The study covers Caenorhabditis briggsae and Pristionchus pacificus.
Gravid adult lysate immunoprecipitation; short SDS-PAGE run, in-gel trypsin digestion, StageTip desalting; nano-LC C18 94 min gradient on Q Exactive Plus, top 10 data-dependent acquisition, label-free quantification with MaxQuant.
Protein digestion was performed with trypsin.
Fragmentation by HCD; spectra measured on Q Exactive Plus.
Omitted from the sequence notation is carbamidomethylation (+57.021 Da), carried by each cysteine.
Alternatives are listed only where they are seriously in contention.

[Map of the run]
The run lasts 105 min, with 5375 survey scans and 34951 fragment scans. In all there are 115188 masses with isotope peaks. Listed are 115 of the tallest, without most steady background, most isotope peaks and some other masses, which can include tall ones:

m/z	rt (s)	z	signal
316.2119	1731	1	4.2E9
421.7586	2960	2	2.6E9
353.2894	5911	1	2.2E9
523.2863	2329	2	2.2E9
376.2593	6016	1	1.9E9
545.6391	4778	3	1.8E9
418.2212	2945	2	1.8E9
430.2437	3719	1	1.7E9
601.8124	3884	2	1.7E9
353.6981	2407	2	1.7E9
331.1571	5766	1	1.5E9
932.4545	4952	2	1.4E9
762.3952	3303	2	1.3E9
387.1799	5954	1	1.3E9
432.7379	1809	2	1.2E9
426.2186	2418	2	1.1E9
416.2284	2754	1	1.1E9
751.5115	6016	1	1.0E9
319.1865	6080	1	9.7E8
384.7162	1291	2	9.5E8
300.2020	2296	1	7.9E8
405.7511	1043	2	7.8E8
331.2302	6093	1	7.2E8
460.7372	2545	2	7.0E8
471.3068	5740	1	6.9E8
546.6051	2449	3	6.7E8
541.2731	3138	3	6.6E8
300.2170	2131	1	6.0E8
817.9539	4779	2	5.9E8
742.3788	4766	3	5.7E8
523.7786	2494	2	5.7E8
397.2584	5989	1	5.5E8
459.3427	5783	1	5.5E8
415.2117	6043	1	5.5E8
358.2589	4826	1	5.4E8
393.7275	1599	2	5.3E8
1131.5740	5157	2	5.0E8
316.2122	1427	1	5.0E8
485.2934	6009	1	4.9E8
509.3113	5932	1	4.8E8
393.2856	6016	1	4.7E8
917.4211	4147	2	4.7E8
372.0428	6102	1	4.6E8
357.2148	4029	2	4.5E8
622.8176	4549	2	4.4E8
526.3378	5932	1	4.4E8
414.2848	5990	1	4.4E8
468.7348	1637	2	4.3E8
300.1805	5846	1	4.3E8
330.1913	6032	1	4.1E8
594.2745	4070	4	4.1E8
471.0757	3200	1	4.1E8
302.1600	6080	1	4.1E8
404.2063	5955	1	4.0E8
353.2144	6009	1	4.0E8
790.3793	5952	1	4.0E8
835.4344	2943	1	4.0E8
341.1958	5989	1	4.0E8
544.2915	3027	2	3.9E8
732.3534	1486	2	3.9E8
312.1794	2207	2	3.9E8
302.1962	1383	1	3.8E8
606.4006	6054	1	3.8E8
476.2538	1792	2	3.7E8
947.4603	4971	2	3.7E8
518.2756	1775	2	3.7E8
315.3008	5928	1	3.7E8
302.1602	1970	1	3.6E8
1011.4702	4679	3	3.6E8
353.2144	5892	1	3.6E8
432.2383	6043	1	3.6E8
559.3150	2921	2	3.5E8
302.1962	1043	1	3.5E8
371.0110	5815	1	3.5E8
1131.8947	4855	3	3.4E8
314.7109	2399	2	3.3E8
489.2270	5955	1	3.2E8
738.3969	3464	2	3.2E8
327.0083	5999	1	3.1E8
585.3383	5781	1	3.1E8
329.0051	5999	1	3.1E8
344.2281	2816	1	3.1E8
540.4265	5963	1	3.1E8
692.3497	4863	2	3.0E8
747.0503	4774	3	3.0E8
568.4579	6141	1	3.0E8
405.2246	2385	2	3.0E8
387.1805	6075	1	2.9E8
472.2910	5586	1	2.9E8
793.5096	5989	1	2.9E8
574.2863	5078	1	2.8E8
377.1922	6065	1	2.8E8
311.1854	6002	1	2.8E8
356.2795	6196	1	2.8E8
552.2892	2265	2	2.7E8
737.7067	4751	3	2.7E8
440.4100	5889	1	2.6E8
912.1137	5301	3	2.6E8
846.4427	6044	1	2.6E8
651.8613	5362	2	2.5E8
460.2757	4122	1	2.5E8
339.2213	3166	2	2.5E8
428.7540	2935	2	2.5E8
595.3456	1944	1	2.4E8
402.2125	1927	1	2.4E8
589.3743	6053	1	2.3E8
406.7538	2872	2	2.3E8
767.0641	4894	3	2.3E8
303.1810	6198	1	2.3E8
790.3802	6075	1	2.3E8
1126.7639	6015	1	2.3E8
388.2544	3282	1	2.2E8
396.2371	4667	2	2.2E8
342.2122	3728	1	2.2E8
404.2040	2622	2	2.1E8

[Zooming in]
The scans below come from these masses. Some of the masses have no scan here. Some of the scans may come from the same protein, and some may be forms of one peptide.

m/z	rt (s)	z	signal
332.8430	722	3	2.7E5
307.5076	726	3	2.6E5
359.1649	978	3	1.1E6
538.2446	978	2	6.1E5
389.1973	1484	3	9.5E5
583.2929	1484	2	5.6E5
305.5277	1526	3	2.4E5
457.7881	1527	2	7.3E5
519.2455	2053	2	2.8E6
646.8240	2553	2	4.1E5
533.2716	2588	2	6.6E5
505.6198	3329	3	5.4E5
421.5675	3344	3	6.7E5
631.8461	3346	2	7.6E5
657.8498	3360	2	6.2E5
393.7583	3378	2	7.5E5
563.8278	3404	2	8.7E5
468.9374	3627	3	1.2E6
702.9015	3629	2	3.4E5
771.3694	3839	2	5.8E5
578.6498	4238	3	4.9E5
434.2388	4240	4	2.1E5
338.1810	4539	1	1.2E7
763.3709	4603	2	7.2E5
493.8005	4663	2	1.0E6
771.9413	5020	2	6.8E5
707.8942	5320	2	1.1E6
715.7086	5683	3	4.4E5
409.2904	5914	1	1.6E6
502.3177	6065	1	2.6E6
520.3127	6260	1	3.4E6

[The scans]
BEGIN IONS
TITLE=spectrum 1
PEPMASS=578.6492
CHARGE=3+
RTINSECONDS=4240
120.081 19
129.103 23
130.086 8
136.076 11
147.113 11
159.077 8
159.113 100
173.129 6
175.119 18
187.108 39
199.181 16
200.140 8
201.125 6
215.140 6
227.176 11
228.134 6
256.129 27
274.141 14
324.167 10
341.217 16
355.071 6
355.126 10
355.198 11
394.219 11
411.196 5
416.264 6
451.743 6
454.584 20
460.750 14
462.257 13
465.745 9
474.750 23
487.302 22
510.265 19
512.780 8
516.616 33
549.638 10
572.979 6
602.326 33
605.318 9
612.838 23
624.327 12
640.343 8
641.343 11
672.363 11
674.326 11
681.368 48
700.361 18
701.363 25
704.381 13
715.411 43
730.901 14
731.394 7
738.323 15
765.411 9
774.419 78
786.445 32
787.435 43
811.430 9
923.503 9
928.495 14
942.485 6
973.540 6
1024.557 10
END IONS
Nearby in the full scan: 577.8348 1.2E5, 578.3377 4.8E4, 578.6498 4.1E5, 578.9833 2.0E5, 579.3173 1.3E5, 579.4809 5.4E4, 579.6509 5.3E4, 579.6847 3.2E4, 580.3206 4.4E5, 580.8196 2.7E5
Explained peaks:
a2	159.113
int SL-CO	173.129
y1	175.119
b2	187.108
int SL	201.125
int LT	215.140
b3-H2O	256.129
b3	274.141
int SVH	324.167
b4-H2O	355.198
int SVHS	411.196
y3	416.264
y8(2+)	462.257
b9-H2O(2+)	465.745
b9(2+)	474.750
y4	487.302
b5	510.265
y9(2+)	512.780
y14(3+)	516.616
y15(3+)	549.638
precursor-NH3(3+)	572.979
y5	602.326
y11(2+)	612.838
b12(2+)	624.327
y12-H2O(2+)	672.363
y12(2+)	681.368
y6	715.411
y13(2+)	730.901
y14-H2O(2+)	765.411
y14(2+)	774.419
y7	786.445
b8	811.430
y8	923.503
y9	1024.557
Candidate: SVSVHSLTHAIDAIQR
ID confidence: 99%
Source protein: glucuronosyltransferase (WBGene00114906, A0A2A6CIW2, Pristionchus pacificus)

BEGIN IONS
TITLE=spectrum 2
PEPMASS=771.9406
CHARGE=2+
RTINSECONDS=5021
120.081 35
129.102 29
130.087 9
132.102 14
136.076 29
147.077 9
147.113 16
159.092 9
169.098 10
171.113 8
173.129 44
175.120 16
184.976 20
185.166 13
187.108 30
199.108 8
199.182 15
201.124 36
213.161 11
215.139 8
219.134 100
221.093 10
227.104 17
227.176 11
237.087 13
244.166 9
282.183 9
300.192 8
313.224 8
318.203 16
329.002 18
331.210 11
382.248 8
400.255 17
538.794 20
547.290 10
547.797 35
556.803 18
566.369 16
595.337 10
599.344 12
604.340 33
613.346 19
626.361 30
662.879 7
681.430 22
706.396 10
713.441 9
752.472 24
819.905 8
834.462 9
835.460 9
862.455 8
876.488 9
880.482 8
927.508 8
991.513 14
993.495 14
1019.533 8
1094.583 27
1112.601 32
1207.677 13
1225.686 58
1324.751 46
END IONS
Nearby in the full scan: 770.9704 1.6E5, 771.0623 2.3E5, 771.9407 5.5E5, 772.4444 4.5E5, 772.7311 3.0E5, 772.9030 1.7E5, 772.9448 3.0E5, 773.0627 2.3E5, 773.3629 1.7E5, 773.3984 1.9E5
Explained peaks:
y1	132.102
int PA	169.098
int LV-CO	185.166
int VS	187.108
y2-H2O	201.124
int LV	213.161
y2	219.134
int PAL	282.183
y3-H2O	300.192
b3	313.224
y3	318.203
b4-H2O	382.248
b4	400.255
b12-H2O(2+)	547.797
b12(2+)	556.803
b13-H2O(2+)	604.340
b13(2+)	613.346
b14(2+)	662.879
b7	681.430
b15(2+)	706.396
b8	752.472
y9	862.455
b12-H2O	1094.583
b12	1112.601
b13-H2O	1207.677
b13	1225.686
b14	1324.751
Candidate: KLASPALAN[Deamidated]GTSLVSL
ID confidence: 95%
Source protein: S-adenosylmethionine synthase (WBGene00092819, A0A2A6BEC4, Pristionchus pacificus)

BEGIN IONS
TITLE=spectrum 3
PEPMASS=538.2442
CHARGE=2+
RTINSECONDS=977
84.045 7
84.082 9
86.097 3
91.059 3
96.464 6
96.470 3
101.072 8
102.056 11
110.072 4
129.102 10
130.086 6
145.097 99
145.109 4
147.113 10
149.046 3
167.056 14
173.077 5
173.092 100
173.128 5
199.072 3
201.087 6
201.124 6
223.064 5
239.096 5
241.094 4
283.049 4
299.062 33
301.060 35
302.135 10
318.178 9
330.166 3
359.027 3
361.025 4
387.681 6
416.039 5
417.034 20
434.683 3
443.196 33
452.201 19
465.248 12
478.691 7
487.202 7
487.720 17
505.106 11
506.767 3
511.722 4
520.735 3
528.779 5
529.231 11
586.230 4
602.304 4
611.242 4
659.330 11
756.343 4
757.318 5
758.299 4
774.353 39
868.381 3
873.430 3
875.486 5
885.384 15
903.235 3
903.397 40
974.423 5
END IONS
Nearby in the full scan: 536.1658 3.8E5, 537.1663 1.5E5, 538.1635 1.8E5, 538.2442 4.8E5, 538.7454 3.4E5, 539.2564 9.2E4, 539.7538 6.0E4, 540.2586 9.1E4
Explained peaks:
imm E-H2O	84.045
imm K-NH3	84.082
imm E	102.056
imm H	110.072
y1-H2O	129.102
y1-NH3	130.086
a2	145.097
y1	147.113
b2	173.092
int AE	201.087
b3	302.135
y3	318.178
y6(2+)	330.166
y7(2+)	387.681
y8-H2O(2+)	443.196
y8(2+)	452.201
y4	465.248
y9(2+)	487.720
y5	602.304
b6	611.242
y6	659.330
y7	774.353
y8-H2O	885.384
y8	903.397
Candidate: TAEN[Deamidated]GHFGNK
ID confidence: 99%
Source protein: S-adenosylmethionine synthase (WBGene00092819, A0A2A6BEC4, Pristionchus pacificus)

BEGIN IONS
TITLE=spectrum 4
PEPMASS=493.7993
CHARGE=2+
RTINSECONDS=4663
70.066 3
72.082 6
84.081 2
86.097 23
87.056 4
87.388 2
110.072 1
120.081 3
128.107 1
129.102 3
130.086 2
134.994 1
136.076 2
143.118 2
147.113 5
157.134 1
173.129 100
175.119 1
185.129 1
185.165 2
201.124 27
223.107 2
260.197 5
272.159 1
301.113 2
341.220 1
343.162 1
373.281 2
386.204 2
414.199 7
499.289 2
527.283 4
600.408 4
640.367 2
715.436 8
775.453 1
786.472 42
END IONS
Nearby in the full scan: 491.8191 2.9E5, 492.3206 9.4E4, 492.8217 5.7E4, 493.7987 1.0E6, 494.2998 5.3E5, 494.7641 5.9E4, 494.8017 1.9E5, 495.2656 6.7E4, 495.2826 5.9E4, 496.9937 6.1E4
Explained peaks:
imm K-NH3	84.081
imm L/I	86.097
imm N	87.056
y1-H2O	129.102
y1-NH3	130.086
y1	147.113
int LA-CO	157.134
a2	173.129
int LA	185.129
b2	201.124
y2	260.197
b3	272.159
int ADN	301.113
int NLI	341.220
int DNL	343.162
y3	373.281
int LADN	414.199
y5	600.408
y6	715.436
y7	786.472
Candidate: SLADNLILK
ID confidence: 99%
Source protein: glucuronosyltransferase (WBGene00114906, A0A2A6CIW2, Pristionchus pacificus)

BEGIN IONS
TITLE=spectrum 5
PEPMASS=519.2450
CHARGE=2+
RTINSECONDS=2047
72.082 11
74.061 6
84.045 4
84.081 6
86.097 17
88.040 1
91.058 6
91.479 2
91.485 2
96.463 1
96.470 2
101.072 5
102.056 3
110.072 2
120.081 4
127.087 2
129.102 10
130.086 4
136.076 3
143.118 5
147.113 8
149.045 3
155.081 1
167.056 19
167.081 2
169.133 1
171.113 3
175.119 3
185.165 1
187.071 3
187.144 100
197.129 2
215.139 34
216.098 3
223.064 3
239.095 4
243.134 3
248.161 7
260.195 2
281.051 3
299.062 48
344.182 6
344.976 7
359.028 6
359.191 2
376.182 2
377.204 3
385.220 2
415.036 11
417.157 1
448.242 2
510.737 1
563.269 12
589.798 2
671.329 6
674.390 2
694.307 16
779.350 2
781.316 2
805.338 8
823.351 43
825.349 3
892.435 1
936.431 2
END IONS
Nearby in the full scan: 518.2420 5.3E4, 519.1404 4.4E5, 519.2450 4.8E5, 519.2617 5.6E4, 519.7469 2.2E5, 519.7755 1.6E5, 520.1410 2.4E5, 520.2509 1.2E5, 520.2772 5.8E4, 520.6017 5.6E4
Explained peaks:
a1	74.061
imm E-H2O	84.045
imm K-NH3	84.081
imm L/I	86.097
imm E	102.056
y1-H2O	129.102
y1-NH3	130.086
y1	147.113
int GE	187.071
a2	187.144
b2-H2O	197.129
b2	215.139
int LE	243.134
y2	248.161
b3	344.182
y3-H2O	359.191
y3	377.204
precursor-NH3(2+)	510.737
y5	563.269
y6	694.307
y7-H2O	805.338
y7	823.351
y8	936.431
Candidate: TLEMGEETK
ID confidence: 99%
Source protein: S-adenosylmethionine synthase (WBGene00092819, A0A2A6BEC4, Pristionchus pacificus)

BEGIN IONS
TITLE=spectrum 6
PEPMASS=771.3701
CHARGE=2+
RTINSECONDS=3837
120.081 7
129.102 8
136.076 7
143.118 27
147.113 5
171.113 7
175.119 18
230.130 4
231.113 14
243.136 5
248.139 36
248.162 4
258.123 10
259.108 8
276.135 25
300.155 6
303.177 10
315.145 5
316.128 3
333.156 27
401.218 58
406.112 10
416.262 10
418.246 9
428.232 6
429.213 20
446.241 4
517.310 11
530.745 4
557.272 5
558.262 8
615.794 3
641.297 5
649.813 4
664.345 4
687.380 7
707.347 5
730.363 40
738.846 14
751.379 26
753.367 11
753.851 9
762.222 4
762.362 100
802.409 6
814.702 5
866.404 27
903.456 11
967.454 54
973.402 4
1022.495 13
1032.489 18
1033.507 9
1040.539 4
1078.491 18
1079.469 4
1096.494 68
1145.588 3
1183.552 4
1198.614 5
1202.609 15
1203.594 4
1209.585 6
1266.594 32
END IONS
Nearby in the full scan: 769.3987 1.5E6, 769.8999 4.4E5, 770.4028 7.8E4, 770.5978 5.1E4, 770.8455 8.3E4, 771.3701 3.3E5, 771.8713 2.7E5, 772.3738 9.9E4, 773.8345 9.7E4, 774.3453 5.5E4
Explained peaks:
imm F	120.081
int GI-CO	143.118
int GI	171.113
y1	175.119
int IE	243.136
a2	248.139
b2-H2O	258.123
b2-NH3	259.108
b2	276.135
int GIE	300.155
y2	303.177
b3-H2O	315.145
b3-NH3	316.128
b3	333.156
y3	416.262
a4	418.246
b4-H2O	428.232
b4-NH3	429.213
b4	446.241
y4	517.310
b5-H2O	557.272
b5-NH3	558.262
y5	664.345
y6-CH4SO	687.380
y6	751.379
precursor-H2O(2+)	762.362
y7-CH4SO	802.409
y7	866.404
y8-CH4SO	903.456
y8	967.454
y9-H2O	1078.491
y9-NH3	1079.469
y9	1096.494
y10-CH4SO	1145.588
y11-CH4SO	1202.609
y10	1209.585
y11	1266.594
Candidate: QFGIETDSM[Oxidation]TLQR
ID confidence: 99%
Source protein: fructose-bisphosphatase (WBGene00275305, A0A2A6BGK7, Pristionchus pacificus)

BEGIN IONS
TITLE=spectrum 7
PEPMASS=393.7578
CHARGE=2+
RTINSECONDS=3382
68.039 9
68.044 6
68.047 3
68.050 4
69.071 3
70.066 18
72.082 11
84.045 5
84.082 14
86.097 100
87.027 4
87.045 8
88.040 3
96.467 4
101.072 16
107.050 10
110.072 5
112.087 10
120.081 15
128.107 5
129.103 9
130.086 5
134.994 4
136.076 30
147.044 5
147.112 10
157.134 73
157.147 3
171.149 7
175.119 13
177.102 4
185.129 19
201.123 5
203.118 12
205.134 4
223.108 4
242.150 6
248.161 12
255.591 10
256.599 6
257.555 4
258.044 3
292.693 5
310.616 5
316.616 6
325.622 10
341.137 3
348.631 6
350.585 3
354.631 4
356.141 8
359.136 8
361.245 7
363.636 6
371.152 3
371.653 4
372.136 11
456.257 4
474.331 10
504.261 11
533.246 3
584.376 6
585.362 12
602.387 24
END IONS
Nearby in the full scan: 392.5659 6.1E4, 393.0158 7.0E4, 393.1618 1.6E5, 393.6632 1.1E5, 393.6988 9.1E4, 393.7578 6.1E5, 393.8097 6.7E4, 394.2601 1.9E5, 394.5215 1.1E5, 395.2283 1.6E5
Explained peaks:
imm Q-NH3	84.045
imm K-NH3	84.082
imm L/I	86.097
imm Q	101.072
y1-H2O	129.103
y1-NH3	130.086
y1	147.112
a2	157.134
b2	185.129
int LQ	242.150
y2	248.161
y5-H2O(2+)	292.693
y3	361.245
y4	474.331
y5-H2O	584.376
y5-NH3	585.362
y5	602.387
Candidate: ALQLLTK
ID confidence: 85%
Source protein: Peroxisomal ATPase PEX1 (WBGene00118240, A0A8R1UJZ2, Pristionchus pacificus)

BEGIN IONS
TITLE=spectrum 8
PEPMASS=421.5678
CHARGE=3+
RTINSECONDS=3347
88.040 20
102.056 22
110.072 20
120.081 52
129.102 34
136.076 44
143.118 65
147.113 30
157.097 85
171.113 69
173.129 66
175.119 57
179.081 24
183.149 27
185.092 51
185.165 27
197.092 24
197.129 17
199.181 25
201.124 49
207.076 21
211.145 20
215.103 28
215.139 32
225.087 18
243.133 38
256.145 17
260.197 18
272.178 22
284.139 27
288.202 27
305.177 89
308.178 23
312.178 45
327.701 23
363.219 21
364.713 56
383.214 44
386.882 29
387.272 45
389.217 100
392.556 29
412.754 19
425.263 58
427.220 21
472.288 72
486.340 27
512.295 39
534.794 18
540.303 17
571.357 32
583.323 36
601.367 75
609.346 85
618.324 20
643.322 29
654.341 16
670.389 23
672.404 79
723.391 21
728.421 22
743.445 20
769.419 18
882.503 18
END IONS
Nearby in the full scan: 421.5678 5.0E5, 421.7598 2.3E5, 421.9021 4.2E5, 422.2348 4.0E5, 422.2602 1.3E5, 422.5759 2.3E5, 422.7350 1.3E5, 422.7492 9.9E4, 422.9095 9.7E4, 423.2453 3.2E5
Explained peaks:
imm E	102.056
imm H	110.072
a2	157.097
y1	175.119
b2	185.092
y5(2+)	305.177
y2	312.178
y10(3+)	392.556
y3	425.263
b4	427.220
y4	512.295
b5	540.303
y5	609.346
b6	654.341
y6	723.391
Candidate: SPLELNPSIHR
ID confidence: 99%
Source protein: glucuronosyltransferase (WBGene00114906, A0A2A6CIW2, Pristionchus pacificus)

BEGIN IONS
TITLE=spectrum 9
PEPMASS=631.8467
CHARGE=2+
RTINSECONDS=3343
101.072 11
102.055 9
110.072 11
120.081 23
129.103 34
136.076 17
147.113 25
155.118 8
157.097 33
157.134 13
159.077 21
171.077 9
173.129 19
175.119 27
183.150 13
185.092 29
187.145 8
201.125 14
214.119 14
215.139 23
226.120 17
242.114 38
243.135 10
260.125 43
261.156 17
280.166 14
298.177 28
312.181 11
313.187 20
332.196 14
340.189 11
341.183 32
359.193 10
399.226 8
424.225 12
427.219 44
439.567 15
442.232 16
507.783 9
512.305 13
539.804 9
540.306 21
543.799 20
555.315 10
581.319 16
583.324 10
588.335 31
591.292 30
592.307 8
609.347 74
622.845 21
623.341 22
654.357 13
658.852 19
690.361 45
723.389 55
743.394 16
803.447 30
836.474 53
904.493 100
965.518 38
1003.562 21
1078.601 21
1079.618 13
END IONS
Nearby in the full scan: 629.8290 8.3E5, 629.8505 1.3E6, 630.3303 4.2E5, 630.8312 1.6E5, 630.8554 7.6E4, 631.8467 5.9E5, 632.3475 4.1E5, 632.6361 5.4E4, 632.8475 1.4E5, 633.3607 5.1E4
The same neutral mass as scan 8, at another charge and at about the same time. Recurring here: that scan's b2, b4, b5, y1, y2, y5 and y6.
Explained peaks:
imm E	102.055
imm H	110.072
a2	157.097
y1	175.119
b2	185.092
b3-H2O	280.166
b3	298.177
y2	312.181
int PLE	340.189
a4	399.226
b4	427.219
a5	512.305
y9(2+)	539.804
b5	540.306
y10(2+)	588.335
y5	609.347
precursor-H2O(2+)	622.845
precursor-H2O(2+)+i	623.341
y6	723.389
y7	836.474
y8	965.518
y9	1078.601
Candidate: SPLELNPSIHR
ID confidence: 99%
Source protein: glucuronosyltransferase (WBGene00114906, A0A2A6CIW2, Pristionchus pacificus)

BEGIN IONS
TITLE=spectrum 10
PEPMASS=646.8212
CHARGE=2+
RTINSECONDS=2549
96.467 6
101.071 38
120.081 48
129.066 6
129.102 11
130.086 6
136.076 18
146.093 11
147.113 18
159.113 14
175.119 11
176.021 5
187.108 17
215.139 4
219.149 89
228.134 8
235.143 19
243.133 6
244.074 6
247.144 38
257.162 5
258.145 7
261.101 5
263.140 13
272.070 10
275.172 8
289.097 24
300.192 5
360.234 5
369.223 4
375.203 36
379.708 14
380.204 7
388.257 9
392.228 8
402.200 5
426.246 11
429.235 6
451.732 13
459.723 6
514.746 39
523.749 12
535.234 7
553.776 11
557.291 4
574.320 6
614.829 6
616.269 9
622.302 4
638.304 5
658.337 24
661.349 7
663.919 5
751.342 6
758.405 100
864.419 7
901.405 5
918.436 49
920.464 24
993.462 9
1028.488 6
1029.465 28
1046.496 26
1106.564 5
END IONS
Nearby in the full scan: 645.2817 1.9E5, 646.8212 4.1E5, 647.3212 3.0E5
Explained peaks:
imm Q	101.071
imm F	120.081
y1-H2O	129.102
y1-NH3	130.086
y1	147.113
int EI-CO	215.139
a2	219.149
int VQ	228.134
int EI	243.133
b2	247.144
y2-H2O	257.162
y2-NH3	258.145
int QC-CO	261.101
y2	275.172
int QC	289.097
b3	375.203
y7(2+)	379.708
y3	388.257
y8(2+)	459.723
y9-H2O(2+)	514.746
y9(2+)	523.749
b4	535.234
y5-NH3	557.291
y5	574.320
precursor-NH3(2+)	638.304
y6	661.349
y7	758.405
y8-NH3	901.405
y8	918.436
y9-H2O	1028.488
y9-NH3	1029.465
y9	1046.496
Candidate: FVQCPSGEIQK
ID confidence: 99%
Source protein: Peroxisomal ATPase PEX1 (WBGene00118240, A0A8R1UJZ2, Pristionchus pacificus)

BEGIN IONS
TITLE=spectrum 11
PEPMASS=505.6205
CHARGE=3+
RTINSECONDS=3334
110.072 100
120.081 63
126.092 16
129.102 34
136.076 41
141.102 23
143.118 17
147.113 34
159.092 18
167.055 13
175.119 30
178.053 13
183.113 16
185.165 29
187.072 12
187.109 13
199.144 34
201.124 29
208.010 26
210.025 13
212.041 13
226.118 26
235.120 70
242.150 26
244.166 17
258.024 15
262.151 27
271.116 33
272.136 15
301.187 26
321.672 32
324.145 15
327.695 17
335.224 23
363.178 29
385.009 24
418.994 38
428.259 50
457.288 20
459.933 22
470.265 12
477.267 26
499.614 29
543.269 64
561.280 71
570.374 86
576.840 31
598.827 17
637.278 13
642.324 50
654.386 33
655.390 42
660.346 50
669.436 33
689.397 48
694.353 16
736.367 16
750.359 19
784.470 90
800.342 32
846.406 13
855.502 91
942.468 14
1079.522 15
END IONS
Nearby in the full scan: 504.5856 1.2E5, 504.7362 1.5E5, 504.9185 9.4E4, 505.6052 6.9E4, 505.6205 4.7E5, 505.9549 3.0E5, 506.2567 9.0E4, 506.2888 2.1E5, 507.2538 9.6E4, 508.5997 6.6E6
Explained peaks:
imm H	110.072
y1-H2O	129.102
y1	147.113
int TV-H2O	183.113
int AD	187.072
y2-NH3	187.109
int TV	201.124
int PGA	226.118
b2	235.120
b6-H2O(2+)	272.136
y3	301.187
b7-H2O(2+)	321.672
y6(2+)	335.224
b4	363.178
y8(2+)	428.259
y4	457.288
y14(3+)	459.933
precursor-H2O(3+)	499.614
b6-H2O	543.269
b6	561.280
y5	570.374
y11(2+)	576.840
b12-H2O(2+)	598.827
b7	660.346
y6	669.436
y14(2+)	689.397
y7	784.470
b9	846.406
y8	855.502
Candidate: HPGAPTVADVLRPGK
ID confidence: 99%
Source protein: fructose-bisphosphatase (WBGene00275305, A0A2A6BGK7, Pristionchus pacificus)

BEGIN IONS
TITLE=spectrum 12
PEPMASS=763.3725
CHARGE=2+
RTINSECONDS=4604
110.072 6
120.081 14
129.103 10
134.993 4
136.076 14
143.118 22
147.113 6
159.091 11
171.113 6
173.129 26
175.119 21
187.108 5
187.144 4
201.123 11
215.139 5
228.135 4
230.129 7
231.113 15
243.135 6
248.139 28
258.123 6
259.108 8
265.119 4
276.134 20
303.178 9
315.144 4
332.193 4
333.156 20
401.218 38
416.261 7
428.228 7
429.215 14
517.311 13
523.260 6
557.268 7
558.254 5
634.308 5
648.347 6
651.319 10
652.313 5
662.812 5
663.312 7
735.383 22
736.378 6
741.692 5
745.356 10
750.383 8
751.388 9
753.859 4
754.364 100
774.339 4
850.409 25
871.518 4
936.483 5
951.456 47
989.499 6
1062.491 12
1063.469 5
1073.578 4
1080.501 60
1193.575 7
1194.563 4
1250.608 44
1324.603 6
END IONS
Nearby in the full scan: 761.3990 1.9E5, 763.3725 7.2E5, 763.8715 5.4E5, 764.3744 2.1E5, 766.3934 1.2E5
Against scan 6, this peptide measures about 16.00 Da lighter. The peaks in common include scan 6's b2, b3, y1, y2, y3 and y4. Moved by the same mass: that scan's y5 to 648.347, y6 to 735.383, y7 to 850.409, y8 to 951.456, y9 to 1080.501.
Explained peaks:
imm F	120.081
int GI-CO	143.118
int GI	171.113
y1	175.119
int TL-CO	187.144
int TL	215.139
int IE	243.135
a2	248.139
b2-H2O	258.123
b2-NH3	259.108
b2	276.134
y2	303.178
b3-H2O	315.144
b3	333.156
y3	416.261
b4-H2O	428.228
b4-NH3	429.215
y4	517.311
b5-H2O	557.268
b5-NH3	558.254
y5	648.347
y6	735.383
precursor-H2O(2+)	754.364
y7	850.409
y8	951.456
y9-H2O	1062.491
y9-NH3	1063.469
y9	1080.501
y10	1193.575
y11	1250.608
Candidate: QFGIETDSMTLQR
ID confidence: 99%
Source protein: fructose-bisphosphatase (WBGene00275305, A0A2A6BGK7, Pristionchus pacificus)

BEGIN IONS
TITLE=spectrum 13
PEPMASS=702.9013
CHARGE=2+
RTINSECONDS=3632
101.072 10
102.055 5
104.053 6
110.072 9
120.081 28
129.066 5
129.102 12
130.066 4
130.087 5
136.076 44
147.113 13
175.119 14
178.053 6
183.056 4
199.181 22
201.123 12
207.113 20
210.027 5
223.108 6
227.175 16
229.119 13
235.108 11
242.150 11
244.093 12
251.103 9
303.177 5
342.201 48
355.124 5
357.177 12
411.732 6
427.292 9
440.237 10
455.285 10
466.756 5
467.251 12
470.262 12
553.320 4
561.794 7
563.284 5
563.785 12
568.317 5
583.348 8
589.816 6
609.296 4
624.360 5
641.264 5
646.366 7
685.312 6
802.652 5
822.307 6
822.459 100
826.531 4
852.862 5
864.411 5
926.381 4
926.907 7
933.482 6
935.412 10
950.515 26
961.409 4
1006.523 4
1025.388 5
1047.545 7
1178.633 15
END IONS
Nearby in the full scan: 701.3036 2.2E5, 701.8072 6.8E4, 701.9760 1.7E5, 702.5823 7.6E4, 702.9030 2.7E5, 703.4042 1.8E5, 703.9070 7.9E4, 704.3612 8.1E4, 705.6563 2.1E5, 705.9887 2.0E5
Explained peaks:
imm Q	101.072
imm H	110.072
y1	175.119
a2	199.181
int LD-CO	201.123
b2	227.175
int LD	229.119
int IQ	242.150
y2	303.177
b3	342.201
int DIQ	357.177
y7(2+)	411.732
a4	427.292
y3	440.237
b4	455.285
y8-H2O(2+)	466.756
y8-NH3(2+)	467.251
int LDIQ	470.262
y4	553.320
b5	583.348
y10(2+)	589.816
y5	624.360
y11(2+)	646.366
y7	822.459
y8-NH3	933.482
y8	950.515
y10	1178.633
Candidate: ILDIQPTAIHQR
ID confidence: 99%
Source protein: fructose-bisphosphatase (WBGene00275305, A0A2A6BGK7, Pristionchus pacificus)

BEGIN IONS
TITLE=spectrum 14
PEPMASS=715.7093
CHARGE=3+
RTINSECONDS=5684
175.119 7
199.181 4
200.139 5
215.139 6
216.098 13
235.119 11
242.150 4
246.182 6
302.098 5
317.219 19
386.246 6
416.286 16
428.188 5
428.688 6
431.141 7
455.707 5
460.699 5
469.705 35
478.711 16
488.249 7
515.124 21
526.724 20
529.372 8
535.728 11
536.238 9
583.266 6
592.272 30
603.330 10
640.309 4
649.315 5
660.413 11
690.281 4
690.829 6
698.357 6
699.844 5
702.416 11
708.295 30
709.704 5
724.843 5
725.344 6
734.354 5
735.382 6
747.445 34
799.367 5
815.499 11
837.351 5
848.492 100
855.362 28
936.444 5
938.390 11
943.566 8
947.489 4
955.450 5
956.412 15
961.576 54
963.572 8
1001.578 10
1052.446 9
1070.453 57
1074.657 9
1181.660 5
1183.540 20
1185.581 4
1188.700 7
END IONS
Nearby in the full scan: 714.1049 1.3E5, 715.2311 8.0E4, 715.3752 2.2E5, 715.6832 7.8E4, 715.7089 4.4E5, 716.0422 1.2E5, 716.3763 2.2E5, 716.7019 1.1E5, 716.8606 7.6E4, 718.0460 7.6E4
Explained peaks:
int LT	215.139
int TN	216.098
b2	235.119
y2	246.182
y3	317.219
y4	416.286
b8(2+)	428.188
b8(2+)+i	428.688
b9-H2O(2+)	469.705
b9(2+)	478.711
b10-H2O(2+)	526.724
y5	529.372
b10(2+)	535.728
b11-H2O(2+)	583.266
b11(2+)	592.272
b12-NH3(2+)	640.309
y6	660.413
b7-H2O	690.281
b13-NH3(2+)	690.829
b7	708.295
precursor-NH3(3+)	709.704
y7	747.445
b15-H2O(2+)	799.367
b8-H2O	837.351
y8	848.492
b8	855.362
b9-H2O	938.390
y9-H2O	943.566
b9	956.412
y9	961.576
b10-H2O	1052.446
b10	1070.453
y10	1074.657
b11	1183.540
y11	1188.700
Candidate: HPEATGDFTNLLTSMLVAVK with an M+1 precursor
ID confidence: 99%
Source protein: fructose-bisphosphatase (WBGene00275305, A0A2A6BGK7, Pristionchus pacificus)

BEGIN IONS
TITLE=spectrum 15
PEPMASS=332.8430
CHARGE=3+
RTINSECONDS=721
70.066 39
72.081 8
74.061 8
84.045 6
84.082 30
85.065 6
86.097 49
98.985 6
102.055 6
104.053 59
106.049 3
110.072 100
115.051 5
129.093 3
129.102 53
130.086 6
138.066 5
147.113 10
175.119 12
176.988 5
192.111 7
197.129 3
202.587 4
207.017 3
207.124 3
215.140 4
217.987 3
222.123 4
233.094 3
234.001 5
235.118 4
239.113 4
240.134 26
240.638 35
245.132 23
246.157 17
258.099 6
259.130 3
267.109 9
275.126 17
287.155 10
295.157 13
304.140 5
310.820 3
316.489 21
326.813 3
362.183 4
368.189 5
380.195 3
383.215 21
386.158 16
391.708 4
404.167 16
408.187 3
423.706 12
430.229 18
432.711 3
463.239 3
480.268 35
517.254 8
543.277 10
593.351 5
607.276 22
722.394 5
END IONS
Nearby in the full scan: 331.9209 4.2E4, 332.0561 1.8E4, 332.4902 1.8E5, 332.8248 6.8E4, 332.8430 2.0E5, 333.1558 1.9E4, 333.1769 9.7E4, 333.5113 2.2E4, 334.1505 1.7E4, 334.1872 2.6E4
Explained peaks:
imm P	70.066
imm E-H2O	84.045
imm L/I	86.097
imm E	102.055
imm H	110.072
b2(2+)	138.066
y1	175.119
y3(2+)	192.111
b3(2+)	202.587
int PH-CO	207.124
int PH	235.118
int HE-CO	239.113
y4(2+)	240.638
y2	246.157
b4(2+)	259.130
int HE	267.109
b2	275.126
y7(3+)	287.155
int HEI-H2O	362.183
int HEI	380.195
y3	383.215
b3-H2O	386.158
b3	404.167
y7(2+)	430.229
y4-NH3	463.239
y4	480.268
b4	517.254
y5	593.351
y6	722.394
Candidate: HHEIPHAR
ID confidence: 99%
Source protein: glucuronosyltransferase (WBGene00114906, A0A2A6CIW2, Pristionchus pacificus)

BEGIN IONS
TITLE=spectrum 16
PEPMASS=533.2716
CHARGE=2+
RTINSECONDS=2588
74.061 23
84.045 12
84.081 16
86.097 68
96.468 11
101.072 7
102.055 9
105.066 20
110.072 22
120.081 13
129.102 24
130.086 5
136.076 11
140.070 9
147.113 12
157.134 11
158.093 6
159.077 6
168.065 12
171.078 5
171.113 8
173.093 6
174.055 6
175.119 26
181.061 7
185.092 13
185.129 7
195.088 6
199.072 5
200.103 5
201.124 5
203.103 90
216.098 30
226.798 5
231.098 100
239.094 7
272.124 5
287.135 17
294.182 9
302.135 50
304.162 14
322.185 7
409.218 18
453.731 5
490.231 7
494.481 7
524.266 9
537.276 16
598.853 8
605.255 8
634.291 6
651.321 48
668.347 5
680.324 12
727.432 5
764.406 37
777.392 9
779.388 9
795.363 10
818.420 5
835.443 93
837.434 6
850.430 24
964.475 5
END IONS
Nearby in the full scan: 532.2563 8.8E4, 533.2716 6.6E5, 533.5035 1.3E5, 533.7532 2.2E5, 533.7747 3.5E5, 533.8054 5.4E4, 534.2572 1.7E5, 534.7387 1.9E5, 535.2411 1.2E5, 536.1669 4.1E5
Explained peaks:
a1	74.061
imm E-H2O	84.045
imm L/I	86.097
imm Q	101.072
imm E	102.055
imm F	120.081
int AL-CO	157.134
y1-NH3	158.093
y1	175.119
int AL	185.129
a2	203.103
int QS	216.098
b2	231.098
b3	302.135
y2	322.185
y3	409.218
precursor-H2O(2+)	524.266
y4	537.276
y5-NH3	634.291
y5	651.321
y6	764.406
y7-NH3	818.420
y7	835.443
y8	964.475
Candidate: TEALNQSFR
ID confidence: 99%
Source protein: Peroxisomal ATPase PEX1 (WBGene00118240, A0A8R1UJZ2, Pristionchus pacificus)

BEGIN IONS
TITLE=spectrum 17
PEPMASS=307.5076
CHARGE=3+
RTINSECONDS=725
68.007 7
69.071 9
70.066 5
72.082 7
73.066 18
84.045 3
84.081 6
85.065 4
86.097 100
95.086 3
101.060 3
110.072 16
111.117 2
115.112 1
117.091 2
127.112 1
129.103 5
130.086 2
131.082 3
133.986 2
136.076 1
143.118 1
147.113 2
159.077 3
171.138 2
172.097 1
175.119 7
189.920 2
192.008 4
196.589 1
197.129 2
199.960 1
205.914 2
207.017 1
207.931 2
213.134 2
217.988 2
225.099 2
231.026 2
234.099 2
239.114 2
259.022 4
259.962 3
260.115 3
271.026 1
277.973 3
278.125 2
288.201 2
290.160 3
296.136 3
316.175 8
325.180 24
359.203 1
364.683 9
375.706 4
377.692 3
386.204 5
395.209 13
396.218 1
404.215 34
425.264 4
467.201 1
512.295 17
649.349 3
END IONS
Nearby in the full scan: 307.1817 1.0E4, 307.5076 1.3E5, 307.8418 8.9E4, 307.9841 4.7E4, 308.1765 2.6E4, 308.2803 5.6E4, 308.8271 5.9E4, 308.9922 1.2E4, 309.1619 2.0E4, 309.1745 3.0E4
Explained peaks:
imm L/I	86.097
imm H	110.072
int GT-CO	131.082
a2	143.118
int GT	159.077
y1	175.119
y3(2+)	213.134
int HS	225.099
int TH	239.114
int GTH-H2O	278.125
y2	288.201
int GTH	296.136
y5-H2O(2+)	316.175
y5(2+)	325.180
y6(2+)	375.706
y7-H2O(2+)	395.209
y7(2+)	404.215
y3	425.264
y4	512.295
y5	649.349
Candidate: IGTHSHIR
ID confidence: 99%
Source protein: Peroxisomal ATPase PEX1 (WBGene00118240, A0A8R1UJZ2, Pristionchus pacificus)

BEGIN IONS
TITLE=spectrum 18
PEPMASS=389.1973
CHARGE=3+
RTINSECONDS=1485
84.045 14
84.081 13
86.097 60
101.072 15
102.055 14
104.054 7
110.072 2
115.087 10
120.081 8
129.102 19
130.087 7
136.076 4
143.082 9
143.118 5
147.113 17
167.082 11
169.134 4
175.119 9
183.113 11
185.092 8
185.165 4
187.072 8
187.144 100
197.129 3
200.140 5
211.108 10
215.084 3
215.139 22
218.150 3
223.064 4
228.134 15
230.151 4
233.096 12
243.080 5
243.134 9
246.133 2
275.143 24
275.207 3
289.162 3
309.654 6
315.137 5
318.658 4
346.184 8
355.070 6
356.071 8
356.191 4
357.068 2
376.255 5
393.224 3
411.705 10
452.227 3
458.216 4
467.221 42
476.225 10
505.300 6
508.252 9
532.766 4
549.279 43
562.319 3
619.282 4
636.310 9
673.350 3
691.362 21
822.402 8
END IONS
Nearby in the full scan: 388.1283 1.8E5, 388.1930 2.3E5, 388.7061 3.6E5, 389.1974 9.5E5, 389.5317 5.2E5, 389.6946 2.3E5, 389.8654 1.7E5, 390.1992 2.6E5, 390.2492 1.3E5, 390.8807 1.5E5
Against scan 5, this peptide measures about 128.09 Da heavier. Shared peaks include scan 5's b2 and y1. Moved by the same mass: scan 5's y2 to 376.255 (y3 here), y3 to 505.300 (y4 here), y5 to 691.362 (y6 here), y6 to 822.402 (y7 here).
Explained peaks:
imm E-H2O	84.045
imm K-NH3	84.081
imm L/I	86.097
imm E	102.055
imm M	104.054
y1-H2O	129.102
y1-NH3	130.087
y1	147.113
int GE	187.072
a2	187.144
b2-H2O	197.129
b2	215.139
int TK	230.151
int LE	243.134
y2	275.207
y6(2+)	346.184
y3	376.255
y7(2+)	411.705
y8-H2O(2+)	467.221
y8(2+)	476.225
y4	505.300
y9(2+)	532.766
y6-H2O	673.350
y6	691.362
y7	822.402
Candidate: TLEMGEETKK
ID confidence: 99%
Source protein: S-adenosylmethionine synthase (WBGene00092819, A0A2A6BEC4, Pristionchus pacificus)

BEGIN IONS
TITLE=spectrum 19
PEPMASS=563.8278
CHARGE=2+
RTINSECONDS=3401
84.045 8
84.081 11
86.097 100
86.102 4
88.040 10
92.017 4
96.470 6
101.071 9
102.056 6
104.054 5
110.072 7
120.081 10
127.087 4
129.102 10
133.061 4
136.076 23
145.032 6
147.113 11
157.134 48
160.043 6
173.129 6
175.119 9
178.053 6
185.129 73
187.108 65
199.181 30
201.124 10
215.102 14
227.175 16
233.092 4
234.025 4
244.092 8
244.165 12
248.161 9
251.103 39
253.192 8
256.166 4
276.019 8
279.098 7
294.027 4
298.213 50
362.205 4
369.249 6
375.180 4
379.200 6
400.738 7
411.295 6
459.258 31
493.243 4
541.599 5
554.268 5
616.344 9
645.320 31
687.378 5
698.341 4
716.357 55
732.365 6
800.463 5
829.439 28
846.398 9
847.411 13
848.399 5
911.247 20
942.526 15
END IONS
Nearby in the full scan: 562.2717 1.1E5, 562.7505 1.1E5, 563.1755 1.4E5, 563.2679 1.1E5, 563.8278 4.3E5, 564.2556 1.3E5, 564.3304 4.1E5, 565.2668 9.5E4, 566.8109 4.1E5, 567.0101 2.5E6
Explained peaks:
imm E-H2O	84.045
imm K-NH3	84.081
imm L/I	86.097
imm E	102.056
y1-H2O	129.102
y1	147.113
a2	157.134
b2	185.129
y2-NH3	187.108
int IL-CO	199.181
int IL	227.175
b3	298.213
y4	362.205
b4	411.295
y5	459.258
y7	645.320
y8-H2O	698.341
y8	716.357
y9	829.439
y10	942.526
Candidate: AILIAGEPGTGK
ID confidence: 99%
Source protein: Peroxisomal ATPase PEX1 (WBGene00118240, A0A8R1UJZ2, Pristionchus pacificus)

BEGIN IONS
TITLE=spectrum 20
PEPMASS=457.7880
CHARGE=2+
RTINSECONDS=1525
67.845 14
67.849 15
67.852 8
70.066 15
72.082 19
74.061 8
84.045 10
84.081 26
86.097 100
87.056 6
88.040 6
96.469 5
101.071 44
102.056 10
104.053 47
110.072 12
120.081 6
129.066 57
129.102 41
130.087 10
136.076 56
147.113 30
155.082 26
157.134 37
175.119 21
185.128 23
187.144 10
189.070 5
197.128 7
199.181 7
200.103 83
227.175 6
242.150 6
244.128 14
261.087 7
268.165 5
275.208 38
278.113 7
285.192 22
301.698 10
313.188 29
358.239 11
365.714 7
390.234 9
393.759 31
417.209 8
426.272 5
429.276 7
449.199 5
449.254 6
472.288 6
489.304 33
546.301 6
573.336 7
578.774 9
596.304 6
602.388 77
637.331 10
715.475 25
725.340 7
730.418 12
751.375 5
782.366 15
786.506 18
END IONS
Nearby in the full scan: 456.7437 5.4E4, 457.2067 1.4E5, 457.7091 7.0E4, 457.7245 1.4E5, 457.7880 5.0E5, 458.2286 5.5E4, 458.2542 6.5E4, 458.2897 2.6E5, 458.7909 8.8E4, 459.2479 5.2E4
Explained peaks:
imm V	72.082
imm K-NH3	84.081
imm L/I	86.097
imm D	88.040
a2	101.071
b2	129.066
y1-H2O	129.102
y1-NH3	130.087
y1	147.113
int AI-CO	157.134
int AI	185.128
int II-CO	199.181
b3	200.103
int II	227.175
int DK	244.128
y2	275.208
a4	285.192
y5(2+)	301.698
b4	313.188
y6(2+)	358.239
y3	390.234
y7(2+)	393.759
b5	426.272
y8(2+)	429.276
y4	489.304
y5	602.388
y6	715.475
y7	786.506
Candidate: GAAIIVDKK
ID confidence: 99%
Source protein: glucuronosyltransferase (WBGene00114906, A0A2A6CIW2, Pristionchus pacificus)

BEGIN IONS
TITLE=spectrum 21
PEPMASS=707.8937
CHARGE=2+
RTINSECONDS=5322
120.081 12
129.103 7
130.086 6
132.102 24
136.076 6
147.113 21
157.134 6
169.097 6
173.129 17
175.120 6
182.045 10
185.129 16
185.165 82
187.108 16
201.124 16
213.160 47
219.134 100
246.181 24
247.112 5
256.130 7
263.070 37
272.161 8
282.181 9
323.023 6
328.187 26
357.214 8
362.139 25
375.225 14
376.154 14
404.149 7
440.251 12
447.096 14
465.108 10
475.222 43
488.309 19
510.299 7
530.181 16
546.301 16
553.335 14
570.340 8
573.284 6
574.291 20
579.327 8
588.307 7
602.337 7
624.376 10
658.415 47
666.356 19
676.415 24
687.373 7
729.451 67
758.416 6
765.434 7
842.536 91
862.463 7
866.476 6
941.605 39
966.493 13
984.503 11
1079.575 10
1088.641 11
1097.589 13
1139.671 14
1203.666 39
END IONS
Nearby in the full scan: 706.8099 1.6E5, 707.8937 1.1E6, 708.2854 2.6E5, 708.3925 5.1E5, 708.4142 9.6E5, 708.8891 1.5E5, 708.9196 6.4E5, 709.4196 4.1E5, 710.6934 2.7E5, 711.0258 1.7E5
Relative to scan 2, the neutral mass is about 128.09 Da lighter. Shared peaks include that scan's y1 and y2. Shifted by that mass: scan 2's b3 to 185.129 (b2 here), b4 to 272.161 (b3 here), b7 to 553.335 (b6 here), b8 to 624.376 (b7 here), b12 to 984.503 (b11 here).
Explained peaks:
y1	132.102
a2	157.134
b2	185.129
y2-H2O	201.124
y2	219.134
int ASP	256.130
b3	272.161
int PAL	282.181
b5	440.251
b6	553.335
b7	624.376
b11-H2O	966.493
b11	984.503
b12-H2O	1079.575
b12	1097.589
Candidate: LASPALAN[Deamidated]GTSLVSL
ID confidence: 95%
Source protein: S-adenosylmethionine synthase (WBGene00092819, A0A2A6BEC4, Pristionchus pacificus)

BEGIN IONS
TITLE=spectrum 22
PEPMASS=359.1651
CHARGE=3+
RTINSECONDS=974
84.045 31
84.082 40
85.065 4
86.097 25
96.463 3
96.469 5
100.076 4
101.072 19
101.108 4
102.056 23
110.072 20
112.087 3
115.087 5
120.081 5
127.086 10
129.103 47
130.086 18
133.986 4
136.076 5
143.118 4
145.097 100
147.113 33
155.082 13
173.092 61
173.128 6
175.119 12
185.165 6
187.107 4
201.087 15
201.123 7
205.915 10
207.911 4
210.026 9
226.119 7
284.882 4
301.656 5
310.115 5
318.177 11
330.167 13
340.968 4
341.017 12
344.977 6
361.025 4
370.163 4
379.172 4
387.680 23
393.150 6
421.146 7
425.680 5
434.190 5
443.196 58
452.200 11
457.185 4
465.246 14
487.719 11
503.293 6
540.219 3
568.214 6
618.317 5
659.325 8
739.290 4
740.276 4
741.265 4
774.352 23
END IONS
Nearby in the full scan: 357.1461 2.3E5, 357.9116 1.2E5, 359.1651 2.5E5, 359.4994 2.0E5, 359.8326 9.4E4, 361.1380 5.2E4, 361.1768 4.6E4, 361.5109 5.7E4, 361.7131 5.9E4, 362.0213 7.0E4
The same neutral mass as scan 3, in a different charge state and at about the same time. Recurring here: scan 3's y3, y4, y6, y6(2+), y7, y7(2+), y8(2+) and y9(2+).
Explained peaks:
imm E-H2O	84.045
imm K-NH3	84.082
imm K	101.108
imm E	102.056
imm H	110.072
imm F	120.081
y1-H2O	129.103
y1-NH3	130.086
a2	145.097
y1	147.113
b2-H2O	155.082
b2	173.092
int AE	201.087
y5(2+)	301.656
int N[Deamidated]GH	310.115
y3	318.177
y6(2+)	330.167
y7(2+)	387.680
y8-H2O(2+)	443.196
y8(2+)	452.200
int N[Deamidated]GHF	457.185
y4	465.246
y9(2+)	487.719
y6	659.325
y7	774.352
Candidate: TAEN[Deamidated]GHFGNK
ID confidence: 99%
Source protein: S-adenosylmethionine synthase (WBGene00092819, A0A2A6BEC4, Pristionchus pacificus)

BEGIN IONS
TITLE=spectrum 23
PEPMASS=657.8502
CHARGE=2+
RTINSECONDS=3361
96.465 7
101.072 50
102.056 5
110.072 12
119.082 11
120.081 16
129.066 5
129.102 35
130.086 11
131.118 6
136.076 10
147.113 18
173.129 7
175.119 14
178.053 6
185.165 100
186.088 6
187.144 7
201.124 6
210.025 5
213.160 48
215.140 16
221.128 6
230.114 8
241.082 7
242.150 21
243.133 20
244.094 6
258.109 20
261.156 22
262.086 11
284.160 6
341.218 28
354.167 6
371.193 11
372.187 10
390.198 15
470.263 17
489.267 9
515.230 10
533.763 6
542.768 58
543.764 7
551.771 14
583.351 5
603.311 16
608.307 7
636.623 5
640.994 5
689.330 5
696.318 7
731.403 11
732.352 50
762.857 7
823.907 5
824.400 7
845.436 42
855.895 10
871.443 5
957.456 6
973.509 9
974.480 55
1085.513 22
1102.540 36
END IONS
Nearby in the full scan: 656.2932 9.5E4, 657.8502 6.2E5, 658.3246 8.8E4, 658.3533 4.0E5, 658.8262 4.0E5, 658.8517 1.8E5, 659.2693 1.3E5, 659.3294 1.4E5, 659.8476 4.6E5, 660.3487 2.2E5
Explained peaks:
imm Q	101.072
imm E	102.056
y1-H2O	129.102
y1-NH3	130.086
y1	147.113
a2	185.165
b2	213.160
int EI-CO	215.140
int QE-CO	230.114
int LQ	242.150
int EI	243.133
int EN	244.094
int QE	258.109
y2	261.156
b3	341.218
int LQE	371.193
y3-H2O	372.187
y3	390.198
b4	470.263
y4	489.267
y9-H2O(2+)	542.768
y9(2+)	551.771
b5	583.351
y5	603.311
y6	732.352
y7	845.436
y8-NH3	957.456
y8	974.480
y9-NH3	1085.513
y9	1102.540
Candidate: VLQEIENVENK
ID confidence: 99%
Source protein: Uncharacterized protein (WBGene00112008, A0A2A6CEM8, Pristionchus pacificus)

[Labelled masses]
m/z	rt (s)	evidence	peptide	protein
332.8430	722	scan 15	HHEIPHAR	glucuronosyltransferase (A0A2A6CIW2)
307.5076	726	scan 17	IGTHSHIR	Peroxisomal ATPase PEX1 (A0A8R1UJZ2)
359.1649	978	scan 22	TAEN[Deamidated]GHFGNK	S-adenosylmethionine synthase (A0A2A6BEC4)
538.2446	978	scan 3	TAEN[Deamidated]GHFGNK	S-adenosylmethionine synthase (A0A2A6BEC4)
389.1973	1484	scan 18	TLEMGEETKK	S-adenosylmethionine synthase (A0A2A6BEC4)
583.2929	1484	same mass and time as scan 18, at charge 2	TLEMGEETKK	S-adenosylmethionine synthase (A0A2A6BEC4)
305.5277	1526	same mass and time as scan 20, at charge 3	GAAIIVDKK	glucuronosyltransferase (A0A2A6CIW2)
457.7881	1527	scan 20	GAAIIVDKK	glucuronosyltransferase (A0A2A6CIW2)
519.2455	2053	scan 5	TLEMGEETK	S-adenosylmethionine synthase (A0A2A6BEC4)
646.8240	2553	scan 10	FVQCPSGEIQK	Peroxisomal ATPase PEX1 (A0A8R1UJZ2)
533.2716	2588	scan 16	TEALNQSFR	Peroxisomal ATPase PEX1 (A0A8R1UJZ2)
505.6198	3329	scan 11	HPGAPTVADVLRPGK	fructose-bisphosphatase (A0A2A6BGK7)
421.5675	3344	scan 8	SPLELNPSIHR	glucuronosyltransferase (A0A2A6CIW2)
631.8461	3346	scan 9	SPLELNPSIHR	glucuronosyltransferase (A0A2A6CIW2)
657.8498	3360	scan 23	VLQEIENVENK	Uncharacterized protein (A0A2A6CEM8)
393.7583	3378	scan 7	ALQLLTK	Peroxisomal ATPase PEX1 (A0A8R1UJZ2)
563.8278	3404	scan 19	AILIAGEPGTGK	Peroxisomal ATPase PEX1 (A0A8R1UJZ2)
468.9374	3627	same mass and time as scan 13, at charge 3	ILDIQPTAIHQR	fructose-bisphosphatase (A0A2A6BGK7)
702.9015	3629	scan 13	ILDIQPTAIHQR	fructose-bisphosphatase (A0A2A6BGK7)
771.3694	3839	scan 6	QFGIETDSM[Oxidation]TLQR	fructose-bisphosphatase (A0A2A6BGK7)
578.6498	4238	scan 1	SVSVHSLTHAIDAIQR	glucuronosyltransferase (A0A2A6CIW2)
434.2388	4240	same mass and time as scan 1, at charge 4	SVSVHSLTHAIDAIQR	glucuronosyltransferase (A0A2A6CIW2)
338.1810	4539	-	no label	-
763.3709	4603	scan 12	QFGIETDSMTLQR	fructose-bisphosphatase (A0A2A6BGK7)
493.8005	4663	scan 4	SLADNLILK	glucuronosyltransferase (A0A2A6CIW2)
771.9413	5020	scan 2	KLASPALAN[Deamidated]GTSLVSL	S-adenosylmethionine synthase (A0A2A6BEC4)
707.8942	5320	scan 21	LASPALAN[Deamidated]GTSLVSL	S-adenosylmethionine synthase (A0A2A6BEC4)
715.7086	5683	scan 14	HPEATGDFTNLLTSMLVAVK with an M+1 precursor	fructose-bisphosphatase (A0A2A6BGK7)
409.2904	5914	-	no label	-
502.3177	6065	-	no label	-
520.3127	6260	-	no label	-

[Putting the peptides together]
- Scans 1, 4, 8, 9, 15 and 20: 5 peptides of glucuronosyltransferase (WBGene00114906, A0A2A6CIW2, Pristionchus pacificus). These scans cover residues 34-42, 56-66, 413-437 and 472-479 of its 534 residues.
- Scans 2, 3, 5, 18, 21 and 22: 5 peptides of S-adenosylmethionine synthase (WBGene00092819, A0A2A6BEC4, Pristionchus pacificus). These scans cover residues 362-371 and 380-405 of its 405 residues.
- Scans 6, 11, 12, 13 and 14: 4 peptides of fructose-bisphosphatase (WBGene00275305, A0A2A6BGK7, Pristionchus pacificus). These scans cover residues 7-19, 28-47, 205-219 and 364-375 of its 398 residues.
- Scans 7, 10, 16, 17 and 19: 5 peptides of Peroxisomal ATPase PEX1 (WBGene00118240, A0A8R1UJZ2, Pristionchus pacificus). These scans cover residues 18-25, 69-80, 113-121, 221-231 and 326-332 of its 1387 residues.